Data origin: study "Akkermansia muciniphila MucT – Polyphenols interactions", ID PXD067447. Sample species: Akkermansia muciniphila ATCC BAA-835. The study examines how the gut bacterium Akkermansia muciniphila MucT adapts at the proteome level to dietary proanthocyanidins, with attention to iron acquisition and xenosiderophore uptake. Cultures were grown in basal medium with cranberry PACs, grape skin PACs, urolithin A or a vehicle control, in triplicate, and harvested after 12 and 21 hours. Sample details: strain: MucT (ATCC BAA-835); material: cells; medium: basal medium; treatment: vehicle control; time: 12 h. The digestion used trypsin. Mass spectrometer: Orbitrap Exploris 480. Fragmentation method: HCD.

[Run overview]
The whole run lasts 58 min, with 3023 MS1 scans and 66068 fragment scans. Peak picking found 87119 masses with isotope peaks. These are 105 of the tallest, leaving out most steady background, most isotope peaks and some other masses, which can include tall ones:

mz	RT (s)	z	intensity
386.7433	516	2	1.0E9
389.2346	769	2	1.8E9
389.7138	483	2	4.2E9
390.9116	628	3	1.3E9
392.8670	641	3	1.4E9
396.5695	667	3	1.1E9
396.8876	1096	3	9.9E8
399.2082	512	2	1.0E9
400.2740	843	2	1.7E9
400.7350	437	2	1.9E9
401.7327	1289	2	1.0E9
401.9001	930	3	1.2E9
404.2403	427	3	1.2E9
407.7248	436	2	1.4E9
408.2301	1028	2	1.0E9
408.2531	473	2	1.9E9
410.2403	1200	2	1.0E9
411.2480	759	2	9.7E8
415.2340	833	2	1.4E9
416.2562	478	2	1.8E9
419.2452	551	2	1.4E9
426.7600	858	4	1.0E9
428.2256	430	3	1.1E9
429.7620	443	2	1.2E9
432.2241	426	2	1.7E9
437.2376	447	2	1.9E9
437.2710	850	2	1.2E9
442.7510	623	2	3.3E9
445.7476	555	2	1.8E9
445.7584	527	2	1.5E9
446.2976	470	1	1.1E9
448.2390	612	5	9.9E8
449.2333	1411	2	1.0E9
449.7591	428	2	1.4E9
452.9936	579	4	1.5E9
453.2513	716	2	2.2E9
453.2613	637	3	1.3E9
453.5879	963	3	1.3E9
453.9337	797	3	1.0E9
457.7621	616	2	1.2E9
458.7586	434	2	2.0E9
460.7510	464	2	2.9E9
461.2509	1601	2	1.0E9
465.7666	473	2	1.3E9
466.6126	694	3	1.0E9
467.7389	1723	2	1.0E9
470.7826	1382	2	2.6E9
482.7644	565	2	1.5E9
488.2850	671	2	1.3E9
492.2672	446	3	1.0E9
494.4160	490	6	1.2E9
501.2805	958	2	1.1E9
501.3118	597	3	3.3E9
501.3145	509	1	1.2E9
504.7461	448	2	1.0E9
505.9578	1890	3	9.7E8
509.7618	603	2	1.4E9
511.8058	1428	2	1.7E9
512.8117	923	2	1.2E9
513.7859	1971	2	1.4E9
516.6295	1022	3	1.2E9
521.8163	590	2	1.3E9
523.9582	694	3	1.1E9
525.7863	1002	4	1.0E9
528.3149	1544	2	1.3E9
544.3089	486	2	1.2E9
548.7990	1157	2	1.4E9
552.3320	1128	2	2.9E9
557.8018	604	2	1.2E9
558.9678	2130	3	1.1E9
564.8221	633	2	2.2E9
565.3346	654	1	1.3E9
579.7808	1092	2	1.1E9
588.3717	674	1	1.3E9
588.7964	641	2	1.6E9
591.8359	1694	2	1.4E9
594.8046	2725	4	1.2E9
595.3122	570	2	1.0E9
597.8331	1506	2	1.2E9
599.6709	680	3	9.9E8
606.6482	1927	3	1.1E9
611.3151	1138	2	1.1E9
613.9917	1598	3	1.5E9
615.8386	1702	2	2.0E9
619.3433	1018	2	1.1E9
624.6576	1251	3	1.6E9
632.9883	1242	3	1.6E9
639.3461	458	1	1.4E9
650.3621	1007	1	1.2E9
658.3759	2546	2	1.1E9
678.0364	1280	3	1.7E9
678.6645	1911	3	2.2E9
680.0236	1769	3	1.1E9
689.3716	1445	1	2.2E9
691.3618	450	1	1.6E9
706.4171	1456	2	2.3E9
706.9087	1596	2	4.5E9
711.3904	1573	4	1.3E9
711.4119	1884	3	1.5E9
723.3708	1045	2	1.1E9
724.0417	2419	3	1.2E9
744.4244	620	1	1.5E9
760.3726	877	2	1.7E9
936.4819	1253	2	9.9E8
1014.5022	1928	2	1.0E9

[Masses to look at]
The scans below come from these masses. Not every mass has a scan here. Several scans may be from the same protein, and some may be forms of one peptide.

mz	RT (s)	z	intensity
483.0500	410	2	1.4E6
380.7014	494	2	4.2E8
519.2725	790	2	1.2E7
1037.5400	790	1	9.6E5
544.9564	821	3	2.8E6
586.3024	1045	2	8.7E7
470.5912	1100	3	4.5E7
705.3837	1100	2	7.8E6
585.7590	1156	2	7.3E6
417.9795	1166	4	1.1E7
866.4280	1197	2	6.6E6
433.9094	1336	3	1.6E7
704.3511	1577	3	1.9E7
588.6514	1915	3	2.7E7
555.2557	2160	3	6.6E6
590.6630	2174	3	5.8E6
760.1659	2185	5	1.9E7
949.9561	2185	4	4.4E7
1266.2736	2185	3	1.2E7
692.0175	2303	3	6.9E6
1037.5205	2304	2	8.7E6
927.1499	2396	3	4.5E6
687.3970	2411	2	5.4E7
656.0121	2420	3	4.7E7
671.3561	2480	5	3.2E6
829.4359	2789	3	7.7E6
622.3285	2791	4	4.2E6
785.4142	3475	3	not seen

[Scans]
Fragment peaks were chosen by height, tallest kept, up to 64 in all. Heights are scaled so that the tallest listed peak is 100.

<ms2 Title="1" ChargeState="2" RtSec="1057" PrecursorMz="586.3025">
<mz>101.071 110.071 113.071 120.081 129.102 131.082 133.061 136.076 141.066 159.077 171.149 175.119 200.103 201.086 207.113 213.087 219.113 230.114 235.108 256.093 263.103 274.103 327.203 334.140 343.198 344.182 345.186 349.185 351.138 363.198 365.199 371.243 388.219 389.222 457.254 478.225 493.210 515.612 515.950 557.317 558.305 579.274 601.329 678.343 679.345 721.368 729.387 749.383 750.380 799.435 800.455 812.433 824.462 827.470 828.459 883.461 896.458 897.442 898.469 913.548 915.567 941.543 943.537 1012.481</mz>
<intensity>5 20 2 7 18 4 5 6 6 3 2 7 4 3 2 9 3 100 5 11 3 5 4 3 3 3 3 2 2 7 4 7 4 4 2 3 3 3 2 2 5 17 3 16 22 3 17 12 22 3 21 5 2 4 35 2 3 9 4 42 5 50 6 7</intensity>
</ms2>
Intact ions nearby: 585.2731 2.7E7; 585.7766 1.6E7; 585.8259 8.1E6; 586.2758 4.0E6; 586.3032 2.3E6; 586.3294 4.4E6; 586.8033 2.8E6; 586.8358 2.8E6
Putative peptide: unassigned
Some peaks fit a peptide that may have been co-isolated: GTDFAVTDTSR [z=2] - b(2) 159.077, y(1) 175.119, b(3) 274.103, y(3) 363.198, y(4) 478.225, y(5) 579.274, y(6) 678.343, y(7) 749.383

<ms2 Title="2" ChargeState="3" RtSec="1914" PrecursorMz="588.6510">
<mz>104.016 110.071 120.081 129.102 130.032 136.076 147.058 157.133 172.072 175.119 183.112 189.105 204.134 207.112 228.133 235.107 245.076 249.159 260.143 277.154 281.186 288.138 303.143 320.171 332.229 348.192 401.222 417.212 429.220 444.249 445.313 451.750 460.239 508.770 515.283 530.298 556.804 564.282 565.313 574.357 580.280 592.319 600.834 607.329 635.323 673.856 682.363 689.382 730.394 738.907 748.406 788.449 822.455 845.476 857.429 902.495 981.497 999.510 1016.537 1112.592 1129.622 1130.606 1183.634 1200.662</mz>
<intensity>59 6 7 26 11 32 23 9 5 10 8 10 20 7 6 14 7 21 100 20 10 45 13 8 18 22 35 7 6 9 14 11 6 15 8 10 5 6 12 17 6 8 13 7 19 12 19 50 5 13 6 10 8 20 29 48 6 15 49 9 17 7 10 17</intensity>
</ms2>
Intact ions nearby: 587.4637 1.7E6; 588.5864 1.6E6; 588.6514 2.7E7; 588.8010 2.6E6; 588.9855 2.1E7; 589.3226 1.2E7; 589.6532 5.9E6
Putative peptide: VEK(ac)SVYNGENLVSRK
Conf.: 0.50
Competing matches: anything else, probability 0.50
Annotation:
mz,ion
1016.537,y(9)
902.495,y(8)
136.076,Imm-Y
129.102,y(1)-H2O
845.476,y(7)
999.510,y(9)-NH3
508.770,y(9)++
451.750,y(8)++

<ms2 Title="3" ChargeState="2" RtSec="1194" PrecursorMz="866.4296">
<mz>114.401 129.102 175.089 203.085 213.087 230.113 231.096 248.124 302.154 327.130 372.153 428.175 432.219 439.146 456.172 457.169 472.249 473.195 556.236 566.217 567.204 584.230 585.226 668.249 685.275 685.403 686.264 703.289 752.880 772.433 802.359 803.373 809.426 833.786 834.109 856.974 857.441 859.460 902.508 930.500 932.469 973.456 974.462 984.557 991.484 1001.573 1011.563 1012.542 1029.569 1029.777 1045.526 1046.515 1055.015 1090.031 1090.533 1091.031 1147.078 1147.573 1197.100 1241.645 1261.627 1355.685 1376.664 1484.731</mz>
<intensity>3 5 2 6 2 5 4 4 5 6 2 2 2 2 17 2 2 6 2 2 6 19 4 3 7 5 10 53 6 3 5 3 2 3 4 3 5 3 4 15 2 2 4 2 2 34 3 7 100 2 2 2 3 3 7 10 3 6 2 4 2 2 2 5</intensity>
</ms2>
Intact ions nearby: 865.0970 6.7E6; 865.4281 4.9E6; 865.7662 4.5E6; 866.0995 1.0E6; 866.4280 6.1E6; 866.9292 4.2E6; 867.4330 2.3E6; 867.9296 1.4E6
Putative peptide: QRTLSVSSAVPDNEQT
Conf.: 0.99
Annotation:
mz,ion
1029.569,b(10)
703.289,y(6)
1001.573,a(10)
584.230,PDNEQ internal
456.172,PDNE internal
930.500,b(9)
686.264,y(6)-NH3
1012.542,b(10)-NH3
685.275,y(6)-H2O
327.130,PDN internal
473.195,y(4)-H2O
1484.731,b(14)
802.359,y(7)
230.113,y(2)-H2O
685.403,b(6)
248.124,y(2)
1241.645,b(12)
231.096,y(2)-NH3
902.508,a(9)
859.460,b(8)
1011.563,b(10)-H2O
772.433,b(7)
372.153,NEQ internal
213.087,PD internal
1355.685,b(13)

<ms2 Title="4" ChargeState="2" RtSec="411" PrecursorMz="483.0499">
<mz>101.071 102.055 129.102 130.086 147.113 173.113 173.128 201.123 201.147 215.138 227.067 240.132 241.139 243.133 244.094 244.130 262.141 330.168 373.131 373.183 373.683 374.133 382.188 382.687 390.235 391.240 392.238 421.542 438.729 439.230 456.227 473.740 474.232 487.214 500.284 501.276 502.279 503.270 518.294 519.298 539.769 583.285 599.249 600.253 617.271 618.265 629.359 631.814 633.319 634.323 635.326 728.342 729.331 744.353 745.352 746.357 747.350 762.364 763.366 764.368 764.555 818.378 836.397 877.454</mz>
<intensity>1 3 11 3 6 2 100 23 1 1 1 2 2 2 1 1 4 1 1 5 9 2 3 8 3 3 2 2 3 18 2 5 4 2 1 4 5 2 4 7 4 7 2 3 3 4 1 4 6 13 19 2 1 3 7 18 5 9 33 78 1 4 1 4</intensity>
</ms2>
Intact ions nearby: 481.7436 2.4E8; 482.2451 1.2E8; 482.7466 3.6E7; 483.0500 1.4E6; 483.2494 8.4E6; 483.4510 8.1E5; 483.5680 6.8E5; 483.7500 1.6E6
Putative peptide: none found
Some peaks fit a peptide that may have been co-isolated: SLEDQKDK [z=2] - y(1) 147.113, b(2) 201.123, y(2) 262.141, b(3) 330.168, y(3) 390.235, y(4) 518.294, y(5) 633.319, y(6) 762.364

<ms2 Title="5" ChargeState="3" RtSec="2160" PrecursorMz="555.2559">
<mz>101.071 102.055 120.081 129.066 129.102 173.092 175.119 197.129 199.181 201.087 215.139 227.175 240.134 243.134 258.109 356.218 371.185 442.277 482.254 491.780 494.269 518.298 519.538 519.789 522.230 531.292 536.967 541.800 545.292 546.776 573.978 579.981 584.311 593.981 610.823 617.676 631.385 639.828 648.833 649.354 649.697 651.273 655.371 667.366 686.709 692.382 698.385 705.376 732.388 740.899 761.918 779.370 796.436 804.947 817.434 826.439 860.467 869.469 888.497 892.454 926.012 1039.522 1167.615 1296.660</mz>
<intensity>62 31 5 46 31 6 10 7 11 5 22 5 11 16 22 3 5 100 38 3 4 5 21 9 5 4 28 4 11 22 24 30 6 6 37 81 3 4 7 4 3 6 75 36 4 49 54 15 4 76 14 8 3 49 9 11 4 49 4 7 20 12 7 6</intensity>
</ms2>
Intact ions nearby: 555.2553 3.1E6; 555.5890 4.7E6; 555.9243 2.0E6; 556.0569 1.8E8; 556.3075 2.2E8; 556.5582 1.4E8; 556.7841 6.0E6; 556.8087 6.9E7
Putative peptide: NSGVWDALNELGDHH
Conf.: 0.60
Competing matches: anything else, probability 0.40
Annotation:
mz,ion
102.055,Imm-E

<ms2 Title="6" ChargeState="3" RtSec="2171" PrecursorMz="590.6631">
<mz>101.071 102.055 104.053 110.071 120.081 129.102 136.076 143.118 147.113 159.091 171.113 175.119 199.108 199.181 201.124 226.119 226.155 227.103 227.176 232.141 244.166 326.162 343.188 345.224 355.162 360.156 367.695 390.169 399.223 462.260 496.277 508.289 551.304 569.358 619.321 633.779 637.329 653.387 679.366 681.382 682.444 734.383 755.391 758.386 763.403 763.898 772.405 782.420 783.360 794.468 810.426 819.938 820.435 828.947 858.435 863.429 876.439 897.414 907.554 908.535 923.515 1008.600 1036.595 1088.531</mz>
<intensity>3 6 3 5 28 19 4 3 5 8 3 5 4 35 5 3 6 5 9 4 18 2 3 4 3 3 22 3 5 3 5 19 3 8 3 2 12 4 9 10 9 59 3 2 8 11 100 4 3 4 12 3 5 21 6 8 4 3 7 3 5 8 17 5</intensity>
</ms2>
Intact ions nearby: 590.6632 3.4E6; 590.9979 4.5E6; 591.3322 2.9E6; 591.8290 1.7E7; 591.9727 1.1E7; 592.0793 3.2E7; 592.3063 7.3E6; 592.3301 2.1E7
Putative peptide: LLWRLPQEPEYLGR
Conf.: 0.99
Annotation:
mz,ion
772.405,y(12)++
734.383,y(6)
199.181,a(2)
367.695,y(6)++
828.947,y(13)++
508.289,y(4)
1036.595,b(8)
637.329,y(5)
763.898,y(12)-NH3++
682.444,b(5)
679.366,y(11)++
227.176,b(2)
569.358,b(4)
863.429,y(7)
159.091,Imm-W
1008.600,a(8)
763.403,y(12)-H2O++
907.554,b(7)
102.055,Imm-E
1088.531,y(9)
227.103,EP internal
175.119,y(1)
820.435,y(13)-NH3++
199.108,EP-CO internal
345.224,y(3)
136.076,Imm-Y
232.141,y(2)
355.162,PQE internal
226.119,PQ internal
143.118,LG-CO internal
343.188,WR internal
619.321,y(5)-H2O
171.113,LG internal
101.071,Imm-Q
819.938,y(13)-H2O++
390.169,PEY internal

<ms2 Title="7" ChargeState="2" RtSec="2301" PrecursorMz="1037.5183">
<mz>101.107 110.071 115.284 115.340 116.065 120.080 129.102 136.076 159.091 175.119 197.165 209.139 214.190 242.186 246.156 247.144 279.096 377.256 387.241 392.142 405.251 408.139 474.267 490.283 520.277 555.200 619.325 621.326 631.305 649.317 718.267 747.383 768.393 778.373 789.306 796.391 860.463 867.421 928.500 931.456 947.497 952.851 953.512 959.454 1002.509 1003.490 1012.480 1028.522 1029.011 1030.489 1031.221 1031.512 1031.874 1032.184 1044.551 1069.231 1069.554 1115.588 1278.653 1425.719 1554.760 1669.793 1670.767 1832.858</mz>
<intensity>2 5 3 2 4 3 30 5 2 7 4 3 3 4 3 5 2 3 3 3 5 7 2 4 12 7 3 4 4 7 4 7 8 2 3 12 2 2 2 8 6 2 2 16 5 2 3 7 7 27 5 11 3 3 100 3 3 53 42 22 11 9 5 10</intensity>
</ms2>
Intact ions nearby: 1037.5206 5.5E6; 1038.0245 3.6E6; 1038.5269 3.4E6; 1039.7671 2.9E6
Putative peptide: KIYDEFYAPSIQEMIAR
Conf.: 0.99
Annotation:
mz,ion
1044.551,y(9)
1115.588,y(10)
1278.653,y(11)
1030.489,b(8)
1425.719,y(12)
959.454,b(7)
796.391,b(6)
520.277,b(4)
1554.760,y(13)
1832.858,y(15)
1669.793,y(14)
931.456,a(7)
768.393,a(6)
408.139,YDE internal
649.317,b(5)
1028.522,precursor-H2O++
747.383,y(6)
175.119,y(1)
1029.011,precursor-NH3++
947.497,y(8)
405.251,b(3)
136.076,Imm-Y
490.283,y(4)
621.326,a(5)
242.186,b(2)
631.305,b(5)-H2O
387.241,b(3)-H2O
120.080,Imm-F
377.256,a(3)
619.325,y(5)
246.156,y(2)
392.142,DEF internal
1012.480,b(8)-H2O
214.190,a(2)
279.096,YD internal
778.373,b(6)-H2O
860.463,y(7)
101.107,a(1)

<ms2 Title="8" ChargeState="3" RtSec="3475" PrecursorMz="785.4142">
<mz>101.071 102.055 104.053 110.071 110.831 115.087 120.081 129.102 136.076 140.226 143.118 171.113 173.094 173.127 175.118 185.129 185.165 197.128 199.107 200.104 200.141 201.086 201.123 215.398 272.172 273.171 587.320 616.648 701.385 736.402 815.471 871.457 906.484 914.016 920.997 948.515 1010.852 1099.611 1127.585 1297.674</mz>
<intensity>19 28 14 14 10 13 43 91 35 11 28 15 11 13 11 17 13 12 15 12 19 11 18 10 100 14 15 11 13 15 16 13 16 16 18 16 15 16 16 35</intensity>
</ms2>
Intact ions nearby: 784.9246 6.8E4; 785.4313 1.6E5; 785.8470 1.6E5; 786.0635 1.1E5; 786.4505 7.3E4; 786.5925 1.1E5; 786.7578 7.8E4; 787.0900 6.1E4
Putative peptide: no confident match

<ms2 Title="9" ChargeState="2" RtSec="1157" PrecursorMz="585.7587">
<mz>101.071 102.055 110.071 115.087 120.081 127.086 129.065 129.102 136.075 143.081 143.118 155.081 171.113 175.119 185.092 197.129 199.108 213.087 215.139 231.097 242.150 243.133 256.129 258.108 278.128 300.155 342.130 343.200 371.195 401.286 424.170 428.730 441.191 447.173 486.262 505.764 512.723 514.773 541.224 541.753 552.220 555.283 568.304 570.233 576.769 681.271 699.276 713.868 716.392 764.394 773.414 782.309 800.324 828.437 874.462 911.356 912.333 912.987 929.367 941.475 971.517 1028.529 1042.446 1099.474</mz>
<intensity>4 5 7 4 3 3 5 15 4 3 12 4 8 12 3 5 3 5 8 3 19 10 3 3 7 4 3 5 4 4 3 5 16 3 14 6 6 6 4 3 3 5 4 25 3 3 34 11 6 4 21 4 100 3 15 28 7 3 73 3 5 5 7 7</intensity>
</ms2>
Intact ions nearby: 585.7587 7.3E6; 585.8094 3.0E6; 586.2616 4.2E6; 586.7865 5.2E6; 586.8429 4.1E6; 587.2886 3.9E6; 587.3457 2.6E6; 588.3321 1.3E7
Putative peptide: AGLETEEYCR
Conf.: 0.99
Annotation:
mz,ion
800.324,y(6)
929.367,y(7)
699.276,y(5)
911.356,y(7)-H2O
570.233,y(4)
242.150,b(3)
441.191,y(3)
175.119,y(1)
143.118,GL-CO internal
243.133,LE internal
215.139,LE-CO internal
171.113,GL internal
912.333,y(7)-NH3
1099.474,y(9)
278.128,y(2)
1042.446,y(8)
512.723,y(8)-H2O++
102.055,Imm-E
343.200,a(4)
213.087,ET-H2O internal
129.065,b(2)
101.071,a(2)
136.075,Imm-Y
371.195,b(4)
300.155,GLE internal
782.309,y(6)-H2O
681.271,y(5)-H2O
231.097,ET internal
552.220,y(4)-H2O
Likely co-fragmented peptide: AAGPTGEADIIR [z=2] - b(2) 143.081, y(3) 401.286, y(6) 716.392, y(7) 773.414, y(8) 874.462, y(9) 971.517

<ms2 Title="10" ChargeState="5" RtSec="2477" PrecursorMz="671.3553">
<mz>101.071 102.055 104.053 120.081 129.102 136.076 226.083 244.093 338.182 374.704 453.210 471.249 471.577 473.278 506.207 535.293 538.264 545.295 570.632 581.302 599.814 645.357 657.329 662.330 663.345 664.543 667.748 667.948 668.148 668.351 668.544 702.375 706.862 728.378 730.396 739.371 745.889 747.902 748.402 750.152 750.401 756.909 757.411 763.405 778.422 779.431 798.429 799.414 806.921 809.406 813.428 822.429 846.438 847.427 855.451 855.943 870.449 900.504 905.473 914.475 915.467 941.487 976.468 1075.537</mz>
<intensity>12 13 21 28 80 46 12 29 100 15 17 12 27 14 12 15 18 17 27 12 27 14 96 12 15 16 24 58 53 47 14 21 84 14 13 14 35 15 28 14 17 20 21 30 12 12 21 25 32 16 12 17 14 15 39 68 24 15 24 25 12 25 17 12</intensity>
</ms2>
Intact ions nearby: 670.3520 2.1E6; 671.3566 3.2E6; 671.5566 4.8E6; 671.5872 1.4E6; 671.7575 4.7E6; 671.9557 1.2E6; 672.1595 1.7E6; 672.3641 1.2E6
Putative peptide: no reliable match

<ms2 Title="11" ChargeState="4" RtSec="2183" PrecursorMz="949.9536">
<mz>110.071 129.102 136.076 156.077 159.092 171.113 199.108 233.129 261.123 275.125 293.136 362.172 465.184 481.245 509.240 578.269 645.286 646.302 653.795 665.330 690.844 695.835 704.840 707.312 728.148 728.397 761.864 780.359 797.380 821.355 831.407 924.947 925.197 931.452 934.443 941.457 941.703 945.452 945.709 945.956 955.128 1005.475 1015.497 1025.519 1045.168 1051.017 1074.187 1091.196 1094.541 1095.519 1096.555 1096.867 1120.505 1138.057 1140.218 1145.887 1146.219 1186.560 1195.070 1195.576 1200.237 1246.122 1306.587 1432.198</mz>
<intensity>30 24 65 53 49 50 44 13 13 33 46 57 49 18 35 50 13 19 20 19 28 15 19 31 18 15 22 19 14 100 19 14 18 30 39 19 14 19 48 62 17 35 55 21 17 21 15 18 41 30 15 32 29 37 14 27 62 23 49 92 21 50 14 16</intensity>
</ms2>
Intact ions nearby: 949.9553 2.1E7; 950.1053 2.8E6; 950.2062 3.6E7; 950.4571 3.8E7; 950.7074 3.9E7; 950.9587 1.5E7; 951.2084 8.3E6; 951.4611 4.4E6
Putative peptide: TPYFGVDKEGGTGVNSSAPIRNSGVWDALNELGDHH
Conf.: 0.99
Annotation:
mz,ion
821.355,y(7)
1195.576,y(22)++ isotope
136.076,Imm-Y
945.956,precursor-H2O++++ 2nd isotope
1146.219,y(33)+++ isotope
362.172,b(3)
1015.497,y(18)++
156.077,y(1)
578.269,y(5)
1246.122,b(25)++
171.113,a(2)
159.092,Imm-W
1195.070,y(22)++
465.184,y(4)
945.709,precursor-H2O++++ isotope
293.136,y(2)
199.108,b(2)
1094.541,y(20)++
934.443,y(8)
1138.057,y(21)++
509.240,b(4)
1005.475,y(9)
275.125,y(2)-H2O
1096.867,y(32)+++
707.312,y(6)
110.071,Imm-H
931.452,b(27)+++
1120.505,y(10)
1145.887,y(33)+++
1186.560,y(22)-NH3++
761.864,b(15)++
1200.237,y(34)+++
1051.017,y(19)++
653.795,y(11)++
646.302,b(13)-H2O++
704.840,b(14)++
780.359,b(7)
945.452,precursor-H2O++++
665.330,b(6)
481.245,a(4)
955.128,b(28)+++
1432.198,b(28)++
695.835,b(14)-H2O++
1306.587,y(11)
645.286,y(11)-NH3++
233.129,PY-CO internal
261.123,PY internal

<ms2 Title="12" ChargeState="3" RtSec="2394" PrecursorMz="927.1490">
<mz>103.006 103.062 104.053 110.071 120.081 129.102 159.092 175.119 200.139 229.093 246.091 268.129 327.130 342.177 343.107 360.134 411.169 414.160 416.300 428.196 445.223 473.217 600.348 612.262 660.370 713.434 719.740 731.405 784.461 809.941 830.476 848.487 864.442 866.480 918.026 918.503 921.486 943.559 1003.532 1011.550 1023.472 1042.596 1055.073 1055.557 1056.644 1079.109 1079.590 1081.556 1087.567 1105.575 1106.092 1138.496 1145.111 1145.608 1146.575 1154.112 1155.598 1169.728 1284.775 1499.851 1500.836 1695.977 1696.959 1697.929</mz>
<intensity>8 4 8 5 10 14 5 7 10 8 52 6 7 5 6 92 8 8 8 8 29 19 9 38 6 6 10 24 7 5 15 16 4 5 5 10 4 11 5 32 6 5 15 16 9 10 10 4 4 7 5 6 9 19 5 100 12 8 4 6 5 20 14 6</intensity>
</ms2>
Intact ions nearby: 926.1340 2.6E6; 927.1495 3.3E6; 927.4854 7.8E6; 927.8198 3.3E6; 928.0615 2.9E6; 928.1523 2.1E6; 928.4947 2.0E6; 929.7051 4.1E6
Putative peptide: MNNIPTSPNDPVNTDILLVAEDRIK
Conf.: 0.99
Annotation:
mz,ion
1154.112,y(21)++
360.134,b(3)
246.091,b(2)
612.262,PTSPND internal
1011.550,y(18)++
445.223,a(4)
731.405,y(6)
1695.977,y(15)
473.217,b(4)
1145.608,y(21)-NH3++
848.487,y(15)++
1055.073,y(19)++
830.476,y(7)
129.102,y(1)-H2O
943.559,y(8)
200.139,y(3)-NH3++
1056.644,y(9)
1145.111,y(21)-H2O++
1169.728,y(10)
414.160,SPND internal
416.300,y(3)
229.093,NN internal
104.053,Imm-M
327.130,PND internal
1105.575,y(20)++
343.107,b(3)-NH3
660.370,y(5)
1499.851,y(13)
342.177,NNI internal
921.486,precursor-NH3+++
1284.775,y(11)

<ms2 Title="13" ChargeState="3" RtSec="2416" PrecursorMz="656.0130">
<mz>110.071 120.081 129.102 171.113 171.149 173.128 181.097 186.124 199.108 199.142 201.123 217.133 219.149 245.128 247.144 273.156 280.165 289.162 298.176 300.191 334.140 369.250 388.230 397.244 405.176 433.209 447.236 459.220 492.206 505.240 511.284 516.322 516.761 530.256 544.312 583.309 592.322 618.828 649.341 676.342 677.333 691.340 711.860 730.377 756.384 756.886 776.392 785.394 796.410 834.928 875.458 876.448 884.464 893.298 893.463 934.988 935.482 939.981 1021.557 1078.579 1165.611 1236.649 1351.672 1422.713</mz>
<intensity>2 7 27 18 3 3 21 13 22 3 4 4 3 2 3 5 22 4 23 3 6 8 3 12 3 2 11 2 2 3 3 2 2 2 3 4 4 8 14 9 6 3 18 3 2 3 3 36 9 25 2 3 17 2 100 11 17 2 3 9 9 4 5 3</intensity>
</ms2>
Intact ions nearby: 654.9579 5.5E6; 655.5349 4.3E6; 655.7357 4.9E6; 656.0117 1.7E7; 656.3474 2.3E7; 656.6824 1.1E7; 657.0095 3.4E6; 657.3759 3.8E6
Putative peptide: DADKHLGRTVNRDIEAR
Conf.: 0.30
Competing matches: anything else, probability 0.70
Annotation:
mz,ion
893.463,b(8)
447.236,b(8)++
796.410,b(14)++
876.448,b(8)-NH3
110.071,Imm-H
875.458,b(8)-H2O

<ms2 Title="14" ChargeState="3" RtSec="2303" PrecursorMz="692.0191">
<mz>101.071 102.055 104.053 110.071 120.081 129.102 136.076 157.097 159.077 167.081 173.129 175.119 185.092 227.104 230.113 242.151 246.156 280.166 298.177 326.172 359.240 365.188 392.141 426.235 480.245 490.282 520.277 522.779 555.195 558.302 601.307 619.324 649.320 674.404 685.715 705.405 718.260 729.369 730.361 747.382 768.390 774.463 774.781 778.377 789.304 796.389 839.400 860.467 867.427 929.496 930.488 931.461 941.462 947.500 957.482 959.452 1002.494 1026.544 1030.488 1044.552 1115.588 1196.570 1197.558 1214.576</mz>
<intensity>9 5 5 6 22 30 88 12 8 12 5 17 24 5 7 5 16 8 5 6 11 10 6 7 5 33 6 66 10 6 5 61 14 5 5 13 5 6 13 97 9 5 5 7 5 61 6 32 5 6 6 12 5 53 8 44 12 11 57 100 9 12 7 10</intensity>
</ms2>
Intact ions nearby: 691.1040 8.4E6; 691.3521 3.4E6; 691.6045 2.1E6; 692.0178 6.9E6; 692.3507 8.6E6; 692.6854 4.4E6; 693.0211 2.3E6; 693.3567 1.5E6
The same neutral mass as scan 7, at another charge and at about the same time. The peaks in common include scan 7's y(2), y(4), y(5), y(6), y(7), y(8), y(9) and y(10).
Putative peptide: KIYDEFYAPSIQEMIAR
Conf.: 0.99
Annotation:
mz,ion
1044.552,y(9)
747.382,y(6)
136.076,Imm-Y
522.779,y(9)++
619.324,y(5)
796.389,b(6)
1030.488,b(8)
947.500,y(8)
959.452,b(7)
490.282,y(4)
860.467,y(7)
185.092,PS internal
120.081,Imm-F
175.119,y(1)
246.156,y(2)
649.320,b(5)
730.361,y(6)-NH3
1002.494,a(8)
931.461,a(7)
167.081,PS-H2O internal
157.097,PS-CO internal
1196.570,b(10)-H2O
359.240,y(3)
1026.544,y(9)-H2O
365.188,y(6)-H2O++
1214.576,b(10)
1115.588,y(10)
768.390,a(6)
101.071,Imm-Q
280.166,PSI-H2O internal
426.235,PSIQ internal
1197.558,b(10)-NH3
778.377,b(6)-H2O
729.369,y(6)-H2O
558.302,y(10)++
929.496,y(8)-H2O
520.277,b(4)
102.055,Imm-E
941.462,b(16)-H2O++
242.151,IQ internal
298.177,PSI internal
104.053,Imm-M
601.307,y(5)-H2O

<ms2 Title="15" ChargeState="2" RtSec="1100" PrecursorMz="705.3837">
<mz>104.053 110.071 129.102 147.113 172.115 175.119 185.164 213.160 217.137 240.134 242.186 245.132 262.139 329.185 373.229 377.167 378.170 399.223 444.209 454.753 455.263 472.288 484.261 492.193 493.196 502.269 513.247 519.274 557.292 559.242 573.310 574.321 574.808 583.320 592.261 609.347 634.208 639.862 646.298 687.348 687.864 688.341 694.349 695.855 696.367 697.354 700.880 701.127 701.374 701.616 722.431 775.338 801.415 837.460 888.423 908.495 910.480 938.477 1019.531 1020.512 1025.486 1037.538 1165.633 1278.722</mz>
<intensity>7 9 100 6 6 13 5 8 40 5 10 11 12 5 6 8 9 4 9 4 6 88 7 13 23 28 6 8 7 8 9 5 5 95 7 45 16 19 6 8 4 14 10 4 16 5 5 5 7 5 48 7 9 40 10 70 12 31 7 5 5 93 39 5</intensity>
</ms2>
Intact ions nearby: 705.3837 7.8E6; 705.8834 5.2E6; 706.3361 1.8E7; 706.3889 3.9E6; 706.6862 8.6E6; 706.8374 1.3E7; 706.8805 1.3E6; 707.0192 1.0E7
Putative peptide: MLKEADLHPSLR
Conf.: 0.99
Annotation:
mz,ion
583.320,y(10)++
1037.538,y(9)
472.288,y(4)
908.495,y(8)
722.431,y(6)
609.347,y(5)
217.137,a(2)
837.460,y(7)
1165.633,y(10)
938.477,b(8)
502.269,b(4)
639.862,y(11)++
688.341,b(6)
175.119,y(1)
910.480,a(8)
245.132,b(2)
242.186,LK internal
444.209,KEAD internal
110.071,Imm-H
801.415,b(7)
573.310,b(5)
519.274,y(9)++
484.261,b(4)-H2O
104.053,Imm-M
1019.531,y(9)-H2O
373.229,b(3)
455.263,y(4)-NH3
574.808,y(10)-NH3++
574.321,y(10)-H2O++
1278.722,y(11)
329.185,KEA internal
1020.512,y(9)-NH3
454.753,y(8)++
Likely co-fragmented peptide: ASDIHIEPMENR [z=2] - y(5) 646.298, y(6) 775.338, y(7) 888.423, y(8) 1025.486

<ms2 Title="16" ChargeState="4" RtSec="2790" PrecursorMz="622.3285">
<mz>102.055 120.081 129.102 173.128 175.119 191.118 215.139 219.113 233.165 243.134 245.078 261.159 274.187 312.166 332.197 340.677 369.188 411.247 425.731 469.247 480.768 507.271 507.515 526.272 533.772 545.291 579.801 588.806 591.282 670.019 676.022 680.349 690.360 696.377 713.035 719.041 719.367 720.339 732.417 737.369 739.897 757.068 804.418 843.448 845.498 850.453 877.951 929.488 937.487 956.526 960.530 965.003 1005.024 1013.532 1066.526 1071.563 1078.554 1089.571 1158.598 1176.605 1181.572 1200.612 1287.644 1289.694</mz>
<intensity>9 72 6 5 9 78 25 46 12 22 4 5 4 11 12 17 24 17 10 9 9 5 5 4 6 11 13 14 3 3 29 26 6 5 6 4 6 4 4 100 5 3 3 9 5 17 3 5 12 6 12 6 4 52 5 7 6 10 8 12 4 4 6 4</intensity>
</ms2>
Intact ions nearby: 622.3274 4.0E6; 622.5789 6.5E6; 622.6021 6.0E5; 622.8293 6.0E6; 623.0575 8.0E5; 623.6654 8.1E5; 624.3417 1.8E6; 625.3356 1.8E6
Putative peptide: AFIEPAFRLFLDESLGGPDHVR
Conf.: 0.99
Annotation:
mz,ion
737.369,y(7)
191.118,a(2)
120.081,Imm-F
1013.532,y(18)++
219.113,b(2)
676.022,y(18)+++
680.349,y(6)
215.139,IE-CO internal
369.188,y(7)++
243.134,IE internal
411.247,y(3)
850.453,y(8)
340.677,y(6)++
233.165,FI-CO internal
937.487,y(9)
332.197,b(3)
312.166,y(5)++
425.731,y(8)++
469.247,y(9)++
175.119,y(1)
102.055,Imm-E
965.003,y(17)++
533.772,y(10)++
1066.526,y(10)
929.488,y(16)++
261.159,FI internal
732.417,PAFRLF internal
720.339,y(7)-NH3
719.041,y(19)+++
1005.024,y(18)-NH3++
526.272,y(4)
245.078,DE internal
274.187,y(2)
591.282,y(11)++

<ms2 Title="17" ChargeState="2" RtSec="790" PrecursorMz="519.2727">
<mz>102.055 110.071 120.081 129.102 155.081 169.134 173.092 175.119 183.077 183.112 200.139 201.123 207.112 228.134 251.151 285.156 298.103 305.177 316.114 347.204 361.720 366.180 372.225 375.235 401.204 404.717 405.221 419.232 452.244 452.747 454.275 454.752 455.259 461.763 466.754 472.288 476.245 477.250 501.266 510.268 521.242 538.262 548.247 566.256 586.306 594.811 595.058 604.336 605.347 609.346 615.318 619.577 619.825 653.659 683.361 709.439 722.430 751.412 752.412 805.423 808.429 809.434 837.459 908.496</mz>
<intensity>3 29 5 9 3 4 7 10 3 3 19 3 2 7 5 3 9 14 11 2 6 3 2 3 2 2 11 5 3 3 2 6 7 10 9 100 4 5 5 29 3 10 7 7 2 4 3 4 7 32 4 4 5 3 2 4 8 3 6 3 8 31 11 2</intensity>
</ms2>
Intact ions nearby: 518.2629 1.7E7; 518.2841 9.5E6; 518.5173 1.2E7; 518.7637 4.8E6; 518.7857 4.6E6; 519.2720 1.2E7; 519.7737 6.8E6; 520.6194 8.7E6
Relative to scan 15, the neutral mass is about 372.22 Da lighter. Shared peaks include scan 15's y(1), y(4), y(5), y(6), y(7), y(8) and y(8)++. Moved by the same mass: that scan's b(6) to 316.114 (b(3) here), b(8) to 566.256 (b(5) here).
Putative peptide: EADLHPSLR
Conf.: 0.99
Annotation:
mz,ion
472.288,y(4)
609.346,y(5)
510.268,precursor-H2O++
110.071,Imm-H
305.177,y(5)++
837.459,y(7)
316.114,b(3)
538.262,a(5)
175.119,y(1)
298.103,b(3)-H2O
722.430,y(6)
566.256,b(5)
228.134,y(4)-NH3++
548.247,b(5)-H2O
455.259,y(4)-NH3
173.092,a(2)
454.752,y(8)++
361.720,y(6)++
419.232,y(7)++
251.151,LH internal
375.235,y(3)
183.112,SL-H2O internal
183.077,b(2)-H2O
102.055,a(1)
201.123,SL internal
366.180,DLH internal
908.496,y(8)
454.275,y(4)-H2O

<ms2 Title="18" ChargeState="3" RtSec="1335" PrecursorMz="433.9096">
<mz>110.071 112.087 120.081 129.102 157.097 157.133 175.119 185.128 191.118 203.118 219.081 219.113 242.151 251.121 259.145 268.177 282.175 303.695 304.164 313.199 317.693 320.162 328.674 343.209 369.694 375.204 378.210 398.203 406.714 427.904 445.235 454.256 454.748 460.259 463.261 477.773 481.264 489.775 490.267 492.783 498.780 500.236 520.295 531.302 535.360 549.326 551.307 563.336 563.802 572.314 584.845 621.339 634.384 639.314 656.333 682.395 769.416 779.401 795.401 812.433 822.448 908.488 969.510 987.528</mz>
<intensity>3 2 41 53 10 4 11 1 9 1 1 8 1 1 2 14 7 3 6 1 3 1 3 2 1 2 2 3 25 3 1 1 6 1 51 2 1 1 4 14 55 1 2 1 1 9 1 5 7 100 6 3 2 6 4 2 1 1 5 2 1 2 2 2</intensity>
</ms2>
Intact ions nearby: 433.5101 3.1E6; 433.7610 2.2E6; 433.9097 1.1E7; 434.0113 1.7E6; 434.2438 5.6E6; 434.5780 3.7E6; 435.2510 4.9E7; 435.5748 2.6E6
Putative peptide: GVFALGVGHMRR
Conf.: 0.99
Annotation:
mz,ion
572.314,y(10)++
498.780,y(9)++
129.102,a(2)
463.261,y(8)++
120.081,Imm-F
406.714,y(7)++
175.119,y(1)
157.097,b(2)
191.118,FA-CO internal
219.113,FA internal
563.802,y(10)-NH3++
639.314,y(5)-NH3
454.748,y(8)-NH3++
304.164,b(3)
795.401,y(7)-NH3
656.333,y(5)
490.267,y(9)-NH3++
157.133,AL-CO internal
398.203,y(7)-NH3++
427.904,precursor-H2O+++
328.674,y(5)++
110.071,Imm-H
112.087,Imm-R-NH3
378.210,y(6)++
969.510,b(10)
375.204,b(4)
908.488,y(8)-NH3
812.433,y(7)
185.128,AL internal
242.151,ALG internal
320.162,y(5)-NH3++
445.235,y(3)-NH3
369.694,y(6)-NH3++

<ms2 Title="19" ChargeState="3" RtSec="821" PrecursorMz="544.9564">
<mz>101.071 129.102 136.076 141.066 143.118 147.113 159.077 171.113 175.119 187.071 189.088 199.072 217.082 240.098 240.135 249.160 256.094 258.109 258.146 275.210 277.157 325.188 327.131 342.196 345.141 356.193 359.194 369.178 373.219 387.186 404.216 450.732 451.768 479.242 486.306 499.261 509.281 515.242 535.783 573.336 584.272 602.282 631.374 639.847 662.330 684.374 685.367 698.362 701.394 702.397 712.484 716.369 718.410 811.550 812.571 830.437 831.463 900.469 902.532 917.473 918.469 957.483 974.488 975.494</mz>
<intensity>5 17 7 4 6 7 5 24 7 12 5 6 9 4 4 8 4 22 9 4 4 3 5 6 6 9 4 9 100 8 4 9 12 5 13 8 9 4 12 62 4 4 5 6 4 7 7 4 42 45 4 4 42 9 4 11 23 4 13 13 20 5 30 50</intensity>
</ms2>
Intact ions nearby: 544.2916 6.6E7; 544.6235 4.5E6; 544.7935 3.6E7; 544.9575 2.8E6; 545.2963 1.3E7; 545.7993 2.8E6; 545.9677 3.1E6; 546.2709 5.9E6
Putative peptide: no peptide assigned
Some peaks fit a peptide that may have been co-isolated: LGSEQSIPTR [z=2] - b(2) 171.113, y(1) 175.119, b(3) 258.146, y(3) 373.219, b(4) 387.186, y(4) 486.306, y(5) 573.336, b(6) 602.282, y(6) 701.394, y(7) 830.437, y(8) 917.473, y(9) 974.488

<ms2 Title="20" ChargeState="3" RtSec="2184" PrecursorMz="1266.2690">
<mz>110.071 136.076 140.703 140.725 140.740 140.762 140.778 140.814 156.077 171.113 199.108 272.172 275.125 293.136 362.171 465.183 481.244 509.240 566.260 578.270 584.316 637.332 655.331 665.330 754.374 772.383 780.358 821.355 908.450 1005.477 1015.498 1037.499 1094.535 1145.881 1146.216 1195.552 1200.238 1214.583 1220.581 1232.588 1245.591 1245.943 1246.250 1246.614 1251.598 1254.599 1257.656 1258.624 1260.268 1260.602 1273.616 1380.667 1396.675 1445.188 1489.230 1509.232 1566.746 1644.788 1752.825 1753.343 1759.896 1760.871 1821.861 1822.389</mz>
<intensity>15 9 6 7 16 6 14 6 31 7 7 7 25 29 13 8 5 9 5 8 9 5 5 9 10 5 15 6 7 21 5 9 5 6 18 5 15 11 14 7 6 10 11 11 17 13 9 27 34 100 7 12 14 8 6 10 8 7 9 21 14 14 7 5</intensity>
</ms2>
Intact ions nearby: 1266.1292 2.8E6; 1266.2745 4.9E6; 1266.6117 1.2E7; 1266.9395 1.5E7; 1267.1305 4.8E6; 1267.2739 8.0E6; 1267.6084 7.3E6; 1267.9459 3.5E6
Same neutral mass as scan 11, in a different charge state and at about the same time. Recurring here: that scan's y(2), y(4), y(5), y(7), y(9), y(18)++, y(33)+++ and y(34)+++.
Putative peptide: TPYFGVDKEGGTGVNSSAPIRNSGVWDALNELGDHH
Conf.: 0.90
Annotation:
mz,ion
1260.602,precursor-NH3+++
1260.268,precursor-H2O+++
156.077,y(1)
293.136,y(2)
275.125,y(2)-H2O
1005.477,y(9)
1146.216,y(33)+++ isotope
110.071,Imm-H
780.358,b(7)
1200.238,y(34)+++
1396.675,b(27)++
362.171,b(3)
1380.667,y(27)++
1509.232,y(29)++
136.076,Imm-Y
665.330,b(6)
509.240,b(4)
1752.825,b(34)++
1037.499,b(9)
465.183,y(4)
1566.746,y(30)++
1445.188,y(28)++
578.270,y(5)
1644.788,y(32)++
1232.588,y(35)+++
171.113,a(2)
199.108,b(2)
908.450,b(8)
1145.881,y(33)+++
821.355,y(7)
481.244,a(4)
1015.498,y(18)++
637.332,a(6)
566.260,b(5)

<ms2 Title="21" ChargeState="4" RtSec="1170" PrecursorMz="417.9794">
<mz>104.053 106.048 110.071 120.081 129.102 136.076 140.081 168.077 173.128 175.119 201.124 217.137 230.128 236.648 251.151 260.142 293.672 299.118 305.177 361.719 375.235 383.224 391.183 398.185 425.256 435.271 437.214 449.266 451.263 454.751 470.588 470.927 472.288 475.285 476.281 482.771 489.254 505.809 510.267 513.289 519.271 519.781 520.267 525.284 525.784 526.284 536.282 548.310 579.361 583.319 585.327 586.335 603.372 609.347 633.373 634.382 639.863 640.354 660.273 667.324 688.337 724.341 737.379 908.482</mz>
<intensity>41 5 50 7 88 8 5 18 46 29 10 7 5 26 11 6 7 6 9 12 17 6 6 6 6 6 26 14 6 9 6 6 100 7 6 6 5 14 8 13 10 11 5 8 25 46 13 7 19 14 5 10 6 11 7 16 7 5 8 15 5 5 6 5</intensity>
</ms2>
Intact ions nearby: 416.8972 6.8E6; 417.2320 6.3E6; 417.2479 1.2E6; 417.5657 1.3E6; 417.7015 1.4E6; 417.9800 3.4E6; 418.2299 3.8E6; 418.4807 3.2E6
Relative to scan 15, the neutral mass is about 259.14 Da heavier. The peaks in common include that scan's y(1), y(4), y(5), y(8)++, y(9)++, y(10)++ and y(11)++.
Putative peptide: MKMLKEADLHPSLR
Conf.: 0.99
Annotation:
mz,ion
472.288,y(4)
110.071,Imm-H
173.128,SL-CO internal
104.053,Imm-M
175.119,y(1)
236.648,y(4)++
437.214,ADLH internal
375.235,y(3)
583.319,y(10)++
513.289,y(13)+++
361.719,y(6)++
251.151,LH internal
609.347,y(5)
519.271,y(9)++
201.124,SL internal
454.751,y(8)++
305.177,y(5)++
510.267,y(9)-H2O++
639.863,y(11)++
470.927,y(12)+++ isotope
470.588,y(12)+++
260.142,b(2)
391.183,b(3)

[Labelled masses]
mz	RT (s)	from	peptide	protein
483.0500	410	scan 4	no label	-
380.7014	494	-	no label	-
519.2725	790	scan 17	EADLHPSLR	Transcriptional regulator, TetR family (B2UNA4)
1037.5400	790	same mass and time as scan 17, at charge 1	EADLHPSLR	Transcriptional regulator, TetR family (B2UNA4)
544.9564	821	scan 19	no label	-
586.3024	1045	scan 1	no label	-
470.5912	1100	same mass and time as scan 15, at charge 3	MLKEADLHPSLR	Transcriptional regulator, TetR family (B2UNA4)
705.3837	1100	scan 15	MLKEADLHPSLR	Transcriptional regulator, TetR family (B2UNA4)
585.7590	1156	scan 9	AGLETEEYCR	Siroheme decarboxylase (B2UP10)
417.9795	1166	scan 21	MKMLKEADLHPSLR	Transcriptional regulator, TetR family (B2UNA4)
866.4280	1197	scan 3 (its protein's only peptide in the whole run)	QRTLSVSSAVPDNEQT	DUF5069 domain-containing protein (B2UNX2) (rests on one peptide)
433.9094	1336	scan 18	GVFALGVGHMRR	Siroheme decarboxylase (B2UP10)
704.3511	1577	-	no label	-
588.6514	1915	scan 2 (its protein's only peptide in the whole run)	VEK(ac)SVYNGENLVSRK (uncertain)	tRNA3(Ser)-specific nuclease WapA (A0A6N2TAY2), if the peptide is right (rests on one peptide)
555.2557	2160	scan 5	NSGVWDALNELGDHH (uncertain)	DUF177 domain-containing protein (B2UMG1), if the peptide is right
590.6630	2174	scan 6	LLWRLPQEPEYLGR	Transcriptional regulator, TetR family (B2UNA4)
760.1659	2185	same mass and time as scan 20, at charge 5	TPYFGVDKEGGTGVNSSAPIRNSGVWDALNELGDHH	DUF177 domain-containing protein (B2UMG1)
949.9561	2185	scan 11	TPYFGVDKEGGTGVNSSAPIRNSGVWDALNELGDHH	DUF177 domain-containing protein (B2UMG1)
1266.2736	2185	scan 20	TPYFGVDKEGGTGVNSSAPIRNSGVWDALNELGDHH	DUF177 domain-containing protein (B2UMG1)
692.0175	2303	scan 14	KIYDEFYAPSIQEMIAR	Transcriptional regulator, TetR family (B2UNA4)
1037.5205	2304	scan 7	KIYDEFYAPSIQEMIAR	Transcriptional regulator, TetR family (B2UNA4)
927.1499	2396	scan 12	MNNIPTSPNDPVNTDILLVAEDRIK	Siroheme decarboxylase (B2UP10)
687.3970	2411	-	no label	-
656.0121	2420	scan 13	DADKHLGRTVNRDIEAR (only a guess)	Lipoprotein (A0A2N8HFT5), if the peptide is right
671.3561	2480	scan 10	no label	-
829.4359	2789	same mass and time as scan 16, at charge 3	AFIEPAFRLFLDESLGGPDHVR	Transcriptional regulator, TetR family (B2UNA4)
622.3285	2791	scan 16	AFIEPAFRLFLDESLGGPDHVR	Transcriptional regulator, TetR family (B2UNA4)
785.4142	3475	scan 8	no label	-

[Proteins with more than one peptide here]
- Scans 6, 7, 14, 15, 16, 17 and 21: 6 peptides of Transcriptional regulator, TetR family (Amuc_0377, B2UNA4). These scans cover residues 78-91 and 96-148 of its 224 residues.
- Scans 9, 12 and 18: 3 peptides of Siroheme decarboxylase (Amuc_0542, B2UP10). These scans cover residues 1-25, 155-166 and 221-230 of its 373 residues.